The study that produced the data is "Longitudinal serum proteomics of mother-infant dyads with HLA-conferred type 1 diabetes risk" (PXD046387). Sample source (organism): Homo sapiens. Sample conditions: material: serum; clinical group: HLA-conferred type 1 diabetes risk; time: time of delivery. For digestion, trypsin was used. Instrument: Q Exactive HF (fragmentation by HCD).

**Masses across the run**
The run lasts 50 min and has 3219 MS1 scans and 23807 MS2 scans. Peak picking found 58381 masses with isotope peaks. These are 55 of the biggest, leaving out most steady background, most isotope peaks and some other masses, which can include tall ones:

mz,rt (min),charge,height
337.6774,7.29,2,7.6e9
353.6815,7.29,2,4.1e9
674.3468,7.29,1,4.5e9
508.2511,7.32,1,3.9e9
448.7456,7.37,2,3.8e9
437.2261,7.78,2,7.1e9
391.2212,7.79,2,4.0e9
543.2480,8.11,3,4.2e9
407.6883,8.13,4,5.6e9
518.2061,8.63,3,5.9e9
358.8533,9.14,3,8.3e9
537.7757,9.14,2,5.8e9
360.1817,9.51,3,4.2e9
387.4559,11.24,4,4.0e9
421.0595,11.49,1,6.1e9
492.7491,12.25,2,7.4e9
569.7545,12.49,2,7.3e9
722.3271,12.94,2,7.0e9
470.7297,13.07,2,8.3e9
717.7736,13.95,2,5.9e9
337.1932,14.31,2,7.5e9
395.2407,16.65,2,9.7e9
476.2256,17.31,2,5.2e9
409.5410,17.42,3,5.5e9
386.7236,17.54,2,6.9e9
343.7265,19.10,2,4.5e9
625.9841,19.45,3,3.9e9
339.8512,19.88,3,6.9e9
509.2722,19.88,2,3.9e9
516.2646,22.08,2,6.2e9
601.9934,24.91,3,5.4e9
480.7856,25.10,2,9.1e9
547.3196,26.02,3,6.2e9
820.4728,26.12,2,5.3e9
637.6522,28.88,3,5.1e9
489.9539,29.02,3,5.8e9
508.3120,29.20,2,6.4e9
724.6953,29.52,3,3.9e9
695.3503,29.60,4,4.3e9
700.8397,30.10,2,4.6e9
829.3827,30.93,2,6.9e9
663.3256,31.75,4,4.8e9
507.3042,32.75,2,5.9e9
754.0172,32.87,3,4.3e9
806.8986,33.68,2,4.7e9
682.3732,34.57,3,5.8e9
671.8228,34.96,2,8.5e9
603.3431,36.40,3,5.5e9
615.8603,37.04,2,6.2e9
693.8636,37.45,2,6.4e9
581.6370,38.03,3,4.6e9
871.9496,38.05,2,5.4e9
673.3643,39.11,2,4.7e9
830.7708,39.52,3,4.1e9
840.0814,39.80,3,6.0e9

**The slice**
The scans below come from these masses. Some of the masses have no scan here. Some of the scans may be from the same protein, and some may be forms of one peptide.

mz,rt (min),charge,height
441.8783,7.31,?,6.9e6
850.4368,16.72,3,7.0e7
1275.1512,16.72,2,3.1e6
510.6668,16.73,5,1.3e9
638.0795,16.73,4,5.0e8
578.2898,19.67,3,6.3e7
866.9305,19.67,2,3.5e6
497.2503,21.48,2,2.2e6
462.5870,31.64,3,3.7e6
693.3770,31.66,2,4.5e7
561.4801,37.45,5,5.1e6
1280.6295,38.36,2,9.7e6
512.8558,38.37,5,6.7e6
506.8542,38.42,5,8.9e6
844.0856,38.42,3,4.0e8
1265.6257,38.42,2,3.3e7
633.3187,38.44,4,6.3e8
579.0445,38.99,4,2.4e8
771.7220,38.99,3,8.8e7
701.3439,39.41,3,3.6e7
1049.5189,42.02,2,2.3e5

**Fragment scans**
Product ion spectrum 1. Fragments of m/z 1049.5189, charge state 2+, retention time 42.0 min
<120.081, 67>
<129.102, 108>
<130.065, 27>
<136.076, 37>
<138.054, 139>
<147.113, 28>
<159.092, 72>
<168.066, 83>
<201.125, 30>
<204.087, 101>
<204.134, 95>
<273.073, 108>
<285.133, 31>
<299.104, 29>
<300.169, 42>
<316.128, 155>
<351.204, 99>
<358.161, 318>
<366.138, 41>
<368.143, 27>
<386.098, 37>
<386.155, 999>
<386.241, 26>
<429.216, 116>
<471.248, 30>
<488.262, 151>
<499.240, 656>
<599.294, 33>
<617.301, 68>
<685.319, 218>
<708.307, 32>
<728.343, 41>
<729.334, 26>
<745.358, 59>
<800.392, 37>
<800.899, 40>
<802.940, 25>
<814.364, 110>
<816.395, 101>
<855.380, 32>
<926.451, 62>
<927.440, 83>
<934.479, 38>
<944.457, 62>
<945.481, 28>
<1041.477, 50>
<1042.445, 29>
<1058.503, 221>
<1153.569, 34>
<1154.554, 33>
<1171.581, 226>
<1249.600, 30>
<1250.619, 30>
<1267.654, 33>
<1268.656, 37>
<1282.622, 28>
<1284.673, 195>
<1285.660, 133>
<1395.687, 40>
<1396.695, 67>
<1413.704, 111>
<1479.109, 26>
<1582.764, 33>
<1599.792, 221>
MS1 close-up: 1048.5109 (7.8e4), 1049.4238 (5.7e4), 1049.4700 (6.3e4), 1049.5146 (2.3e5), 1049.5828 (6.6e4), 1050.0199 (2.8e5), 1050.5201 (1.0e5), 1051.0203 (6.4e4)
What it could be:
1) [+27.9949]-EDLIWELLNQAQEHFGK - high, 90%
Protein: Serotransferrin (TF, P02787)
Assigned peaks:
- 147.113: y(1)
- 204.134: y(2)
- 351.204: y(3)
- 488.262: y(4)
- 617.301: y(5)
- 745.358: y(6)
- 816.395: y(7)
- 944.457: y(8)
- 1058.503: y(9)
- 1171.581: y(10)
- 1284.673: y(11)
- 1413.704: y(12)
- 1599.792: y(13)
- 800.392: y(13)^2
- 273.073: b(2)
- 386.155: b(3)
- 499.240: b(4)
- 685.319: b(5)
- 814.364: b(6)
- 927.440: b(7)
- 1154.554: b(9)
- 1282.622: b(10)
- 129.102: y(1)-H2O
- 599.294: y(5)-H2O
- 728.343: y(6)-NH3
- 926.451: y(8)-H2O
- 1041.477: y(9)-NH3
- 1153.569: y(10)-H2O
- 1267.654: y(11)-NH3
- 1395.687: y(12)-H2O
- 1396.695: y(12)-NH3
- 1582.764: y(13)-NH3
- 368.143: b(3)-H2O
- 358.161: a(3)
- 285.133: HF internal
- 300.169: IW internal
- 316.128: WE internal
- 429.216: IWE internal
- 120.081: imm F
- 159.092: imm W
- 800.899: y(13)^2 iso1
- 1268.656: y(11)-NH3 iso1

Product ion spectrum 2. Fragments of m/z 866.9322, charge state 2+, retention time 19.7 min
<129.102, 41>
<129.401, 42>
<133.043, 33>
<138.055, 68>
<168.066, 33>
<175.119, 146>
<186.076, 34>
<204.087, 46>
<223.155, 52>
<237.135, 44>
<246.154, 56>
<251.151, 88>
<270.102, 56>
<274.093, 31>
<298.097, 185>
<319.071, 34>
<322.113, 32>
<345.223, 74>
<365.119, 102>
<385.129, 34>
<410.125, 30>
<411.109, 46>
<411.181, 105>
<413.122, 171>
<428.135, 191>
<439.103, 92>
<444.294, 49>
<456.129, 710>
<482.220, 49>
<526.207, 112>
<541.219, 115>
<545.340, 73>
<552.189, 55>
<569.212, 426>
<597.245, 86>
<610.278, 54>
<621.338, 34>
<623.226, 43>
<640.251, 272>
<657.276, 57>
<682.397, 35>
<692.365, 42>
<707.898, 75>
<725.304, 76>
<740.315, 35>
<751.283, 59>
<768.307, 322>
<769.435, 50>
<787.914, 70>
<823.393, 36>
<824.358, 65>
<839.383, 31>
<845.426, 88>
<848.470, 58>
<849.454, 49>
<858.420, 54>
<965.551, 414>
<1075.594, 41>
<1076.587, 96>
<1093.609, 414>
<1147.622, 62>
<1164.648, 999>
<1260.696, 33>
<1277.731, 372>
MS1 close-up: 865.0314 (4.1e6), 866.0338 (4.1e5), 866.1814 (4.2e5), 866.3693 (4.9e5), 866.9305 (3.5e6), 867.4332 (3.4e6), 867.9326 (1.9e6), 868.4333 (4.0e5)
What it could be:
1) [+43.0058]-DC[+57.0215]HLAQVPSHTVVAR - high, 90%
Protein: Serotransferrin (TF, P02787)
Assigned peaks:
- 175.119: y(1)
- 246.154: y(2)
- 345.223: y(3)
- 444.294: y(4)
- 545.340: y(5)
- 682.397: y(6)
- 769.435: y(7)
- 965.551: y(9)
- 1093.609: y(10)
- 1164.648: y(11)
- 1277.731: y(12)
- 707.898: y(13)^2
- 787.914: y(14)^2
- 319.071: b(2)
- 456.129: b(3)
- 569.212: b(4)
- 640.251: b(5)
- 768.307: b(6)
- 848.470: y(8)-H2O
- 849.454: y(8)-NH3
- 1075.594: y(10)-H2O
- 1076.587: y(10)-NH3
- 1147.622: y(11)-NH3
- 1260.696: y(12)-NH3
- 751.283: b(6)-NH3
- 428.135: a(3)
- 541.219: a(4)
- 740.315: a(6)
- 858.420: prec-NH3^2
- 223.155: HL-CO internal
- 251.151: HL internal
- 270.102: C[+57.0215]H-CO internal
- 298.097: C[+57.0215]H internal
- 411.181: C[+57.0215]HL internal
- 482.220: C[+57.0215]HLA internal
- 621.338: PSHTVV internal
- 133.043: imm C(cam)

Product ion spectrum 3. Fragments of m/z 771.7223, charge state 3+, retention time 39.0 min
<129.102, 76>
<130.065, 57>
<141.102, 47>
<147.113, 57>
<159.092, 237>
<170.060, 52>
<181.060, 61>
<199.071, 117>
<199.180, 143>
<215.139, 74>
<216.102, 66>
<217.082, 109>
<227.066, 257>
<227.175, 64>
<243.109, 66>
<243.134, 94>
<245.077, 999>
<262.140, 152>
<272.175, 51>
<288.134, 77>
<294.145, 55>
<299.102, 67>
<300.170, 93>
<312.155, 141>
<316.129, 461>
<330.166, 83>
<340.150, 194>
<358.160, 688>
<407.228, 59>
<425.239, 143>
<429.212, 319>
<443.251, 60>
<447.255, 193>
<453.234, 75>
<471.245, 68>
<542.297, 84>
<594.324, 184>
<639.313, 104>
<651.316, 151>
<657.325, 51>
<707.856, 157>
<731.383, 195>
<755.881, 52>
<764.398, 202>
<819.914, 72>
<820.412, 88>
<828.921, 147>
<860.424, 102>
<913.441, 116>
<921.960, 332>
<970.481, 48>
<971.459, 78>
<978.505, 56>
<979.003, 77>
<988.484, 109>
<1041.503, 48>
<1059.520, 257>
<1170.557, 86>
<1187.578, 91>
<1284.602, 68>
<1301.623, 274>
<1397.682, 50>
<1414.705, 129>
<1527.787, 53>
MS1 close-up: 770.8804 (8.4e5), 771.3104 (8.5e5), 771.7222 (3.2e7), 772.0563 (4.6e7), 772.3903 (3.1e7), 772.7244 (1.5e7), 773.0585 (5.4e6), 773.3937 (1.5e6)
What it could be:
1) EDLIWELLNQAQEHFGKDK - very high, 99%
Protein: Serotransferrin (TF, P02787)
Assigned peaks:
- 147.113: y(1)
- 262.140: y(2)
- 447.255: y(4)
- 594.324: y(5)
- 731.383: y(6)
- 860.424: y(7)
- 988.484: y(8)
- 1059.520: y(9)
- 1187.578: y(10)
- 1301.623: y(11)
- 651.316: y(11)^2
- 1414.705: y(12)
- 707.856: y(12)^2
- 1527.787: y(13)
- 764.398: y(13)^2
- 828.921: y(14)^2
- 921.960: y(15)^2
- 978.505: y(16)^2
- 245.077: b(2)
- 358.160: b(3)
- 471.245: b(4)
- 657.325: b(5)
- 129.102: y(1)-H2O
- 970.481: y(8)-H2O
- 971.459: y(8)-NH3
- 1041.503: y(9)-H2O
- 1170.557: y(10)-NH3
- 1284.602: y(11)-NH3
- 1397.682: y(12)-NH3
- 755.881: y(13)-NH3^2
- 819.914: y(14)-H2O^2
- 820.412: y(14)-NH3^2
- 913.441: y(15)-NH3^2
- 227.066: b(2)-H2O
- 340.150: b(3)-H2O
- 453.234: b(4)-H2O
- 639.313: b(5)-H2O
- 217.082: a(2)
- 330.166: a(3)
- 443.251: a(4)
- 199.180: LI-CO internal
- 215.139: EL-CO internal
- 227.175: LI internal
- 243.109: NQ internal
- 243.134: EL internal
- 272.175: IW-CO internal
- 288.134: WE-CO internal
- 300.170: IW internal
- 316.129: WE internal
- 429.212: IWE internal
- 542.297: LIWE internal
- 159.092: imm W
- 979.003: y(16)^2 iso1

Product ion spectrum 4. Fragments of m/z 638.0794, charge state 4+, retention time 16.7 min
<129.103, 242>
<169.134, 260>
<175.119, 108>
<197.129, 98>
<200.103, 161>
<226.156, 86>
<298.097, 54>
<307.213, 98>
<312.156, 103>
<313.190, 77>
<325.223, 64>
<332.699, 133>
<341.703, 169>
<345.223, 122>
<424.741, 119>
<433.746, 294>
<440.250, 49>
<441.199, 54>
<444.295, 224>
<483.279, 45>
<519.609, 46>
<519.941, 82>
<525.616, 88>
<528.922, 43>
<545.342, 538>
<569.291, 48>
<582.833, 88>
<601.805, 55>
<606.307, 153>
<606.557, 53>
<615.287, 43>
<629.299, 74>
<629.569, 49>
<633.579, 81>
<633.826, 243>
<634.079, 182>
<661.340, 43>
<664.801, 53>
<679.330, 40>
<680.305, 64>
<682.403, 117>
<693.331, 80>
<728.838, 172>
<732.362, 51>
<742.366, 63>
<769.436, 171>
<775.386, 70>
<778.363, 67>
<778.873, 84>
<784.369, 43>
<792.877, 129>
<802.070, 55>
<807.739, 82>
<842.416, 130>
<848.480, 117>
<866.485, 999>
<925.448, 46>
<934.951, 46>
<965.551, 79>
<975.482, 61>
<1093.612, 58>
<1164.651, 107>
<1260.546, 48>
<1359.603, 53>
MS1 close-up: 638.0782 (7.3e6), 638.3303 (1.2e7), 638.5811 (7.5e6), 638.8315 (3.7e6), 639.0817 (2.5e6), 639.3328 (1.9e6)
Against scan 2, the neutral mass is about 816.44 Da heavier. The peaks in common include scan 2's y(3), y(4), y(5), y(6), y(7), y(9), y(10) and y(11).
What it could be:
1) KPVDEYKDC[+57.0215]HLAQVPSHTVVAR - very high, 99%
Protein: Serotransferrin (TF, P02787)
Assigned peaks:
- 175.119: y(1)
- 345.223: y(3)
- 444.295: y(4)
- 545.342: y(5)
- 682.403: y(6)
- 341.703: y(6)^2
- 769.436: y(7)
- 866.485: y(8)
- 433.746: y(8)^2
- 965.551: y(9)
- 483.279: y(9)^2
- 1093.612: y(10)
- 1164.651: y(11)
- 582.833: y(11)^2
- 525.616: y(14)^3
- 742.366: y(19)^3
- 775.386: y(20)^3
- 807.739: y(21)^3
- 226.156: b(2)
- 325.223: b(3)
- 440.250: b(4)
- 569.291: b(5)
- 732.362: b(6)
- 975.482: b(8)
- 693.331: b(11)^2
- 728.838: b(12)^2
- 792.877: b(13)^2
- 528.922: b(13)^3
- 842.416: b(14)^2
- 332.699: y(6)-H2O^2
- 848.480: y(8)-H2O
- 424.741: y(8)-H2O^2
- 307.213: b(3)-H2O
- 784.369: b(13)-NH3^2
- 925.448: b(16)-H2O^2
- 633.579: prec-H2O^4
- 633.826: prec-NH3^4
- 169.134: PV-CO internal
- 197.129: PV internal
- 200.103: AQ internal
- 298.097: C[+57.0215]H internal
- 312.156: PVD internal
- 313.190: LAQ internal
- 441.199: PVDE internal
- 634.079: prec-NH3^4 iso1

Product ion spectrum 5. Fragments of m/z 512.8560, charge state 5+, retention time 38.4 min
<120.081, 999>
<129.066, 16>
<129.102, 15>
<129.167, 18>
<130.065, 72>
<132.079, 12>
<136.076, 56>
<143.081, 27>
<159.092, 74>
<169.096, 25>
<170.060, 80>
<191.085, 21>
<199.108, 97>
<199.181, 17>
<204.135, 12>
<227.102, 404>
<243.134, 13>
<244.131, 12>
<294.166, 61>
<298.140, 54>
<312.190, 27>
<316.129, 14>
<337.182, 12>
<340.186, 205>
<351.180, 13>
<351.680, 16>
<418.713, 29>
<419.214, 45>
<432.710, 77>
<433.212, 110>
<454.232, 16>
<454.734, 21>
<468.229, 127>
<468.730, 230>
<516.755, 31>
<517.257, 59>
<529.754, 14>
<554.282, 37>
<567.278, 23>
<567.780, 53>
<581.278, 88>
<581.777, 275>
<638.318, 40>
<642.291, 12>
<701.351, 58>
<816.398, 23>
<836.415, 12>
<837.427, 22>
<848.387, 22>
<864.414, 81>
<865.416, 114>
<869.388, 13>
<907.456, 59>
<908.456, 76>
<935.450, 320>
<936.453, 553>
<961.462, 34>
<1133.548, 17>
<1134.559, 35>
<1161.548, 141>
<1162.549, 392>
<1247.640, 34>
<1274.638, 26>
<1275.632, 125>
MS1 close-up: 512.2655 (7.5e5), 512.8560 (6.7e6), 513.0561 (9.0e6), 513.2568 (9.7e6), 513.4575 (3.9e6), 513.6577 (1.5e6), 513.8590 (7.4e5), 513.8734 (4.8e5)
What it could be: unidentified

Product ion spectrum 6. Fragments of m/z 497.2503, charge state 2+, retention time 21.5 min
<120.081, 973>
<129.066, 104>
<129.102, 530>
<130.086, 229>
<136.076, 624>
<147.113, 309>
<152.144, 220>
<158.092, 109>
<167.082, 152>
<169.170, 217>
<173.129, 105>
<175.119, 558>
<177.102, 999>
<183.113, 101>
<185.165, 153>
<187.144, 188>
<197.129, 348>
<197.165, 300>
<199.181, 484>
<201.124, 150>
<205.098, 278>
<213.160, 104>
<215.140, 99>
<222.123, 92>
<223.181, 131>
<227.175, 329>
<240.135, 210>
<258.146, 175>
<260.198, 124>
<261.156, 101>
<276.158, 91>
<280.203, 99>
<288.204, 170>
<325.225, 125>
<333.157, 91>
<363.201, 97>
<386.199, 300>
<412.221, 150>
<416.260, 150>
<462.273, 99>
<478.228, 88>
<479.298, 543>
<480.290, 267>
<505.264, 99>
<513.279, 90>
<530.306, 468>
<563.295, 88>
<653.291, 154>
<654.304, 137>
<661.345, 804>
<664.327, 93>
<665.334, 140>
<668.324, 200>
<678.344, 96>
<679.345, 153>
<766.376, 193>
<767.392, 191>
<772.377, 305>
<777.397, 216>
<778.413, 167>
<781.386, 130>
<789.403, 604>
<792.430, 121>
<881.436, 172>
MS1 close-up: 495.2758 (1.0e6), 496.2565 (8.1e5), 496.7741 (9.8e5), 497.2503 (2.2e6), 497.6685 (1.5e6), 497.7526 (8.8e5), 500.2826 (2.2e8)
What it could be:
1) GFQMNQLR - very high, 99%
Protein: Serotransferrin (TF, P02787)
Assigned peaks:
- 175.119: y(1)
- 288.204: y(2)
- 416.260: y(3)
- 530.306: y(4)
- 661.345: y(5)
- 789.403: y(6)
- 205.098: b(2)
- 333.157: b(3)
- 158.092: y(1)-NH3
- 513.279: y(4)-NH3
- 772.377: y(6)-NH3
- 177.102: a(2)
- 120.081: imm F

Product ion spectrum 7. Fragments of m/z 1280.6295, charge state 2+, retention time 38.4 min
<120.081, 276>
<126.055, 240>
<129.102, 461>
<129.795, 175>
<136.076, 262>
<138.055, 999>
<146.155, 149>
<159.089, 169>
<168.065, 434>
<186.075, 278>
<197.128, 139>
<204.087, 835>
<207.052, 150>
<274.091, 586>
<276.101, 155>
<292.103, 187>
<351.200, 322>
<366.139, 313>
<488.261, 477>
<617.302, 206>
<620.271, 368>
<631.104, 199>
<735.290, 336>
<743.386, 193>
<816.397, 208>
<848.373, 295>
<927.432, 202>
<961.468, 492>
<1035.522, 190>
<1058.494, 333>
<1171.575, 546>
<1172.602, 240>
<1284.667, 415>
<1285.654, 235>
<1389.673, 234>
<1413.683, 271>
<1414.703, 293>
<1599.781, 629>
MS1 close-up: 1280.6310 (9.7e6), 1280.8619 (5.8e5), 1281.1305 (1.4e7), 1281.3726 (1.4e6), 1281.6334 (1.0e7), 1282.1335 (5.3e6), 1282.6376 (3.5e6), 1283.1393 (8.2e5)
What it could be:
1) SM[+15.9949]GGK[+14.0157]EDLIWELLNQAQEHFGK - low, 45%
2) SM[+15.9949]GGKE[+14.0157]DLIWELLNQAQEHFGK - very low, 30%
3) SM[+15.9949]GGKED[+14.0157]LIWELLNQAQEHFGK - very low, 10%
These differ only in where the modification sits.
Protein: Serotransferrin (TF, P02787)
Assigned peaks for the leading candidate:
- 351.200: y(3)
- 488.261: y(4)
- 617.302: y(5)
- 816.397: y(7)
- 1058.494: y(9)
- 1171.575: y(10)
- 1284.667: y(11)
- 1599.781: y(13)
- 1035.522: y(17)^2
- 620.271: b(6)
- 735.290: b(7)
- 848.373: b(8)
- 961.468: b(9)
- 1389.673: b(12)
- 129.102: y(1)-H2O
- 927.432: y(8)-NH3
- 120.081: imm F
- 159.089: imm W

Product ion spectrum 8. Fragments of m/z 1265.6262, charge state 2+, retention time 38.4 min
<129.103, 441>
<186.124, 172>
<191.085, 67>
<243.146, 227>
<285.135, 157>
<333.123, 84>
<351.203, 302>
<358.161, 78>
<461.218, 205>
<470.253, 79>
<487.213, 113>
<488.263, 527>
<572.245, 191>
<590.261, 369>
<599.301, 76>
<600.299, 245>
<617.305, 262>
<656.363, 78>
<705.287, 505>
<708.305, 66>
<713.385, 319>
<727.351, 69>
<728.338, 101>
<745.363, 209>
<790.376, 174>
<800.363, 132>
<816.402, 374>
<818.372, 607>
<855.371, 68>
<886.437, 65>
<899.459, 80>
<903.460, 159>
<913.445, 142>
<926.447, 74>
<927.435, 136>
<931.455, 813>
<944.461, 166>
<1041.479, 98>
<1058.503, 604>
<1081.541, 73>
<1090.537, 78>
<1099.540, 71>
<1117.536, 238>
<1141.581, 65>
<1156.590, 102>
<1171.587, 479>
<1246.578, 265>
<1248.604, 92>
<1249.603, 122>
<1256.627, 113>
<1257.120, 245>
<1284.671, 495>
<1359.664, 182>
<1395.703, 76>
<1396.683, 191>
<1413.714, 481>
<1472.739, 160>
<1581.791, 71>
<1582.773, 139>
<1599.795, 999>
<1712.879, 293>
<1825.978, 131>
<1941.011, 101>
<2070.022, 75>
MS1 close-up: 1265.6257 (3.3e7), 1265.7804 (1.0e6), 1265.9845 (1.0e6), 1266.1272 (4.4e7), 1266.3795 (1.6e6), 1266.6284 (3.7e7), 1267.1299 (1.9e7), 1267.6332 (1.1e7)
Relative to scan 1, this peptide measures about 432.21 Da heavier. Recurring here: scan 1's y(6), y(7), y(8), y(9), y(10), y(11), y(12) and y(13). Shifted by that mass: that scan's b(2) to 705.287 (b(7) here), b(3) to 818.372 (b(8) here), b(4) to 931.455 (b(9) here), b(5) to 1117.536 (b(10) here), b(6) to 1246.578 (b(11) here).
What it could be:
1) SMGGKEDLIWELLNQAQEHFGK - very high, 99%
Protein: Serotransferrin (TF, P02787)
Assigned peaks:
- 351.203: y(3)
- 488.263: y(4)
- 617.305: y(5)
- 745.363: y(6)
- 816.402: y(7)
- 944.461: y(8)
- 1058.503: y(9)
- 1171.587: y(10)
- 1284.671: y(11)
- 1413.714: y(12)
- 1599.795: y(13)
- 1712.879: y(14)
- 1825.978: y(15)
- 2070.022: y(17)
- 1156.590: y(20)^2
- 333.123: b(4)
- 461.218: b(5)
- 590.261: b(6)
- 705.287: b(7)
- 818.372: b(8)
- 931.455: b(9)
- 1117.536: b(10)
- 1246.578: b(11)
- 1359.664: b(12)
- 1472.739: b(13)
- 1090.537: b(19)^2
- 129.103: y(1)-H2O
- 186.124: y(2)-H2O
- 470.253: y(4)-H2O
- 727.351: y(6)-H2O
- 728.338: y(6)-NH3
- 926.447: y(8)-H2O
- 927.435: y(8)-NH3
- 1041.479: y(9)-NH3
- 1395.703: y(12)-H2O
- 1396.683: y(12)-NH3
- 1581.791: y(13)-H2O
- 1582.773: y(13)-NH3
- 572.245: b(6)-H2O
- 800.363: b(8)-H2O
- 913.445: b(9)-H2O
- 191.085: a(2)
- 790.376: a(8)
- 903.460: a(9)
- 1256.627: prec-H2O^2
- 1257.120: prec-NH3^2
- 243.146: GGK internal
- 285.135: HF internal
- 358.161: EDL internal

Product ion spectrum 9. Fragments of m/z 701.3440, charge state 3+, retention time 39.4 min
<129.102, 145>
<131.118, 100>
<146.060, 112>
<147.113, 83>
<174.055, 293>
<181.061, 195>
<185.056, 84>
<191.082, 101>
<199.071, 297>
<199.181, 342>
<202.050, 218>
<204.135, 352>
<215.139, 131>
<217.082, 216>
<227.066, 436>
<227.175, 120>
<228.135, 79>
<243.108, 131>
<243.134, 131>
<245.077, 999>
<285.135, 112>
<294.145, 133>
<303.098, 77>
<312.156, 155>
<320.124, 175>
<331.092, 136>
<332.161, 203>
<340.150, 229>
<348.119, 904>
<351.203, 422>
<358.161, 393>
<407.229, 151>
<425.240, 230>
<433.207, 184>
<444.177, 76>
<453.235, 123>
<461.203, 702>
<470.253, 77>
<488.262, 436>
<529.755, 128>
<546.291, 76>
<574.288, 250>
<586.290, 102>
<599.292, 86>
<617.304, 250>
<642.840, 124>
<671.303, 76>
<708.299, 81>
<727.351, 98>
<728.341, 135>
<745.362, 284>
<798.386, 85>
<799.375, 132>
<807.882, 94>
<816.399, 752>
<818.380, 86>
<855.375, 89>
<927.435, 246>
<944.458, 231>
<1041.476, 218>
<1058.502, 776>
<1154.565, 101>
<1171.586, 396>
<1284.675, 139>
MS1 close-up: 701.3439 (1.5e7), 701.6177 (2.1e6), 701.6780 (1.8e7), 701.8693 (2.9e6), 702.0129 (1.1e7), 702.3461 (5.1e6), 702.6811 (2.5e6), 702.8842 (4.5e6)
Relative to scan 1, the neutral mass is about 3.99 Da heavier. Shared peaks include scan 1's y(4), y(5), y(6), y(7), y(8), y(9), y(10) and y(11).
What it could be:
1) EDLIW[+31.9898]ELLNQAQEHFGK - high, 90%
Protein: Serotransferrin (TF, P02787)
Assigned peaks:
- 147.113: y(1)
- 204.135: y(2)
- 351.203: y(3)
- 488.262: y(4)
- 617.304: y(5)
- 745.362: y(6)
- 816.399: y(7)
- 944.458: y(8)
- 1058.502: y(9)
- 529.755: y(9)^2
- 1171.586: y(10)
- 1284.675: y(11)
- 642.840: y(11)^2
- 245.077: b(2)
- 358.161: b(3)
- 129.102: y(1)-H2O
- 470.253: y(4)-H2O
- 599.292: y(5)-H2O
- 727.351: y(6)-H2O
- 728.341: y(6)-NH3
- 798.386: y(7)-H2O
- 799.375: y(7)-NH3
- 927.435: y(8)-NH3
- 1041.476: y(9)-NH3
- 1154.565: y(10)-NH3
- 807.882: y(13)-NH3^2
- 227.066: b(2)-H2O
- 340.150: b(3)-H2O
- 453.235: b(4)-H2O
- 671.303: b(5)-H2O
- 217.082: a(2)
- 199.181: LI-CO internal
- 215.139: EL-CO internal
- 227.175: LI internal
- 228.135: LN internal
- 243.108: NQ internal
- 243.134: EL internal
- 285.135: HF internal
- 320.124: W[+31.9898]E-CO internal
- 332.161: IW[+31.9898] internal
- 348.119: W[+31.9898]E internal
- 461.203: IW[+31.9898]E internal
- 574.288: LIW[+31.9898]E internal

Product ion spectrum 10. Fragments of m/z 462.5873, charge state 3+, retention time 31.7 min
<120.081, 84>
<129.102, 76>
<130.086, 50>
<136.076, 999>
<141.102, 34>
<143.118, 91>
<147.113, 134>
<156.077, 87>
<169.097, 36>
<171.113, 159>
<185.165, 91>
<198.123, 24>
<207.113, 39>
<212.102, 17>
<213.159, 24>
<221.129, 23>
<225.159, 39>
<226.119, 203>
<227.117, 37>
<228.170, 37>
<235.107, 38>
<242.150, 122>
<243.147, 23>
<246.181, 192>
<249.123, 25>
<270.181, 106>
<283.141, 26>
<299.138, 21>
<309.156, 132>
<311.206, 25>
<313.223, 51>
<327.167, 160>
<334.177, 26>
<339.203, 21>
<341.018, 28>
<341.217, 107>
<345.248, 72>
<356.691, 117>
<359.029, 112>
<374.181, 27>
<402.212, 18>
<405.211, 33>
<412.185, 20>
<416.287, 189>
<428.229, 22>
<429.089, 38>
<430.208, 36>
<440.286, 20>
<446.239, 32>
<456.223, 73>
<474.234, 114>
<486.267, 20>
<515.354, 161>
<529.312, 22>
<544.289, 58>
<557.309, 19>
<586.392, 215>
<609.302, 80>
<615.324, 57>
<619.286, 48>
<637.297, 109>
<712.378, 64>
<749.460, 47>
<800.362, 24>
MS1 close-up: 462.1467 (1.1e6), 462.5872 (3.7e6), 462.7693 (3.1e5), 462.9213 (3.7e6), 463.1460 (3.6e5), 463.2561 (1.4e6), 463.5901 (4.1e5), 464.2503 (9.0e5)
What it could be:
1) PQTFYYAVAVVK - very high, 99%
Protein: Serotransferrin (TF, P02787)
Assigned peaks:
- 147.113: y(1)
- 246.181: y(2)
- 345.248: y(3)
- 416.287: y(4)
- 515.354: y(5)
- 586.392: y(6)
- 749.460: y(7)
- 226.119: b(2)
- 327.167: b(3)
- 474.234: b(4)
- 637.297: b(5)
- 800.362: b(6)
- 129.102: y(1)-H2O
- 130.086: y(1)-NH3
- 228.170: y(2)-H2O
- 309.156: b(3)-H2O
- 456.223: b(4)-H2O
- 619.286: b(5)-H2O
- 198.123: a(2)
- 446.239: a(4)
- 609.302: a(5)
- 143.118: AV-CO internal
- 171.113: AV internal
- 207.113: YA-CO internal
- 221.129: TF-CO internal
- 235.107: YA internal
- 242.150: AVA internal
- 249.123: TF internal
- 270.181: VAV internal
- 334.177: YAV internal
- 341.217: AVAV internal
- 405.211: YAVA internal
- 412.185: TFY internal
- 120.081: imm F
- 136.076: imm Y

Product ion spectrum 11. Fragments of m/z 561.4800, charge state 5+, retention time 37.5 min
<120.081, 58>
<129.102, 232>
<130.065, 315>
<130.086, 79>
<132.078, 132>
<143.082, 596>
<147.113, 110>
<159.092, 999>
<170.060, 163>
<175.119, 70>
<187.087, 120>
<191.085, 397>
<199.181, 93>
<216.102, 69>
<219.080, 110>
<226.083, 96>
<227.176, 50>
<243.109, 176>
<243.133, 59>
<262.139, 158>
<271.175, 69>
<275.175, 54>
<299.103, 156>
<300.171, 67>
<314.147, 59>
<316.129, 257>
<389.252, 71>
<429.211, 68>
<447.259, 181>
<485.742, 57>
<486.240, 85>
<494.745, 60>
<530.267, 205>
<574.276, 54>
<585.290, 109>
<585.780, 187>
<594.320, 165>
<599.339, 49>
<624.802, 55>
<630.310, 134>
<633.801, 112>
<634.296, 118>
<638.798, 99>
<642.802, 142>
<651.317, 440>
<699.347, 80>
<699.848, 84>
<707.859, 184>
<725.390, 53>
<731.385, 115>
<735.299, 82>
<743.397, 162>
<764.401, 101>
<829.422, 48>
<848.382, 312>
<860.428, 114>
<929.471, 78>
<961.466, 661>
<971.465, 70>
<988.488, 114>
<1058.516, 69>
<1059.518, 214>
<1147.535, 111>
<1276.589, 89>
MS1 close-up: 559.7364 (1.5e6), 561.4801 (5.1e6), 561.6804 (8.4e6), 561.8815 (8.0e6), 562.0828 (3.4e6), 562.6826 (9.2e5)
What it could be:
1) SM[+15.9949]GGKED[+14.0157]LIWELLNQAQEHFGKDK - very low, 30%
2) SM[+15.9949]GGKE[+14.0157]DLIWELLNQAQEHFGKDK - very low, 30%
3) SM[+15.9949]GGK[+14.0157]EDLIWELLNQAQEHFGKDK - very low, 25%
These differ only in where the modification sits.
Protein: Serotransferrin (TF, P02787)
Assigned peaks for the leading candidate:
- 147.113: y(1)
- 262.139: y(2)
- 447.259: y(4)
- 594.320: y(5)
- 731.385: y(6)
- 860.428: y(7)
- 988.488: y(8)
- 494.745: y(8)^2
- 1059.518: y(9)
- 530.267: y(9)^2
- 651.317: y(11)^2
- 707.859: y(12)^2
- 764.401: y(13)^2
- 735.299: b(7)
- 848.382: b(8)
- 961.466: b(9)
- 574.276: b(10)^2
- 1276.589: b(11)
- 638.798: b(11)^2
- 129.102: y(1)-H2O
- 130.086: y(1)-NH3
- 971.465: y(8)-NH3
- 485.742: y(8)-H2O^2
- 585.290: y(10)-H2O^2
- 585.780: y(10)-NH3^2
- 642.802: y(11)-NH3^2
- 699.347: y(12)-NH3^2
- 199.181: LI-CO internal
- 227.176: LI internal
- 243.109: NQ internal
- 243.133: D[+14.0157]L internal
- 300.171: IW internal
- 314.147: NQA internal
- 316.129: WE internal
- 429.211: IWE internal
- 120.081: imm F
- 159.092: imm W
- 699.848: y(12)-NH3^2 iso1

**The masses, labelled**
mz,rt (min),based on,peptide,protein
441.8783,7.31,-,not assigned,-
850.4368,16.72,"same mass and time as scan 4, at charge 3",KPVDEYKDC[+57.0215]HLAQVPSHTVVAR,TF
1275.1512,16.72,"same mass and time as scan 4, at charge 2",KPVDEYKDC[+57.0215]HLAQVPSHTVVAR,TF
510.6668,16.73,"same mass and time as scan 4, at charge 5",KPVDEYKDC[+57.0215]HLAQVPSHTVVAR,TF
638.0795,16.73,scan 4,KPVDEYKDC[+57.0215]HLAQVPSHTVVAR,TF
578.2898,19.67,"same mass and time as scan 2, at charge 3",[+43.0058]-DC[+57.0215]HLAQVPSHTVVAR,TF
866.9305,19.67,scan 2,[+43.0058]-DC[+57.0215]HLAQVPSHTVVAR,TF
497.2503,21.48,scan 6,GFQMNQLR,TF
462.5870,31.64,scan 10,PQTFYYAVAVVK,TF
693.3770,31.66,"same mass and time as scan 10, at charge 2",PQTFYYAVAVVK,TF
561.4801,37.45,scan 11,SM[+15.9949]GGKED[+14.0157]LIWELLNQAQEHFGKDK (site uncertain),TF
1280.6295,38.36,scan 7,SM[+15.9949]GGK[+14.0157]EDLIWELLNQAQEHFGK (site uncertain),TF
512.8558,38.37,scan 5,not assigned,-
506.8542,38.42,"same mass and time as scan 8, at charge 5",SMGGKEDLIWELLNQAQEHFGK,TF
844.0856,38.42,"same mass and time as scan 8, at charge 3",SMGGKEDLIWELLNQAQEHFGK,TF
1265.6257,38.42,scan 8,SMGGKEDLIWELLNQAQEHFGK,TF
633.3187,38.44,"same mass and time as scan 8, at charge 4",SMGGKEDLIWELLNQAQEHFGK,TF
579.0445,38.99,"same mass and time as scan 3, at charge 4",EDLIWELLNQAQEHFGKDK,TF
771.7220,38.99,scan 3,EDLIWELLNQAQEHFGKDK,TF
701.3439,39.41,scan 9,EDLIW[+31.9898]ELLNQAQEHFGK,TF
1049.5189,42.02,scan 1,[+27.9949]-EDLIWELLNQAQEHFGK,TF

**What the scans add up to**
- Scans 1, 2, 3, 4, 6, 7, 8, 9, 10 and 11: 8 peptides of Serotransferrin (TF, P02787). These scans cover residues 110-121, 125-132 and 252-297 of its 698 residues.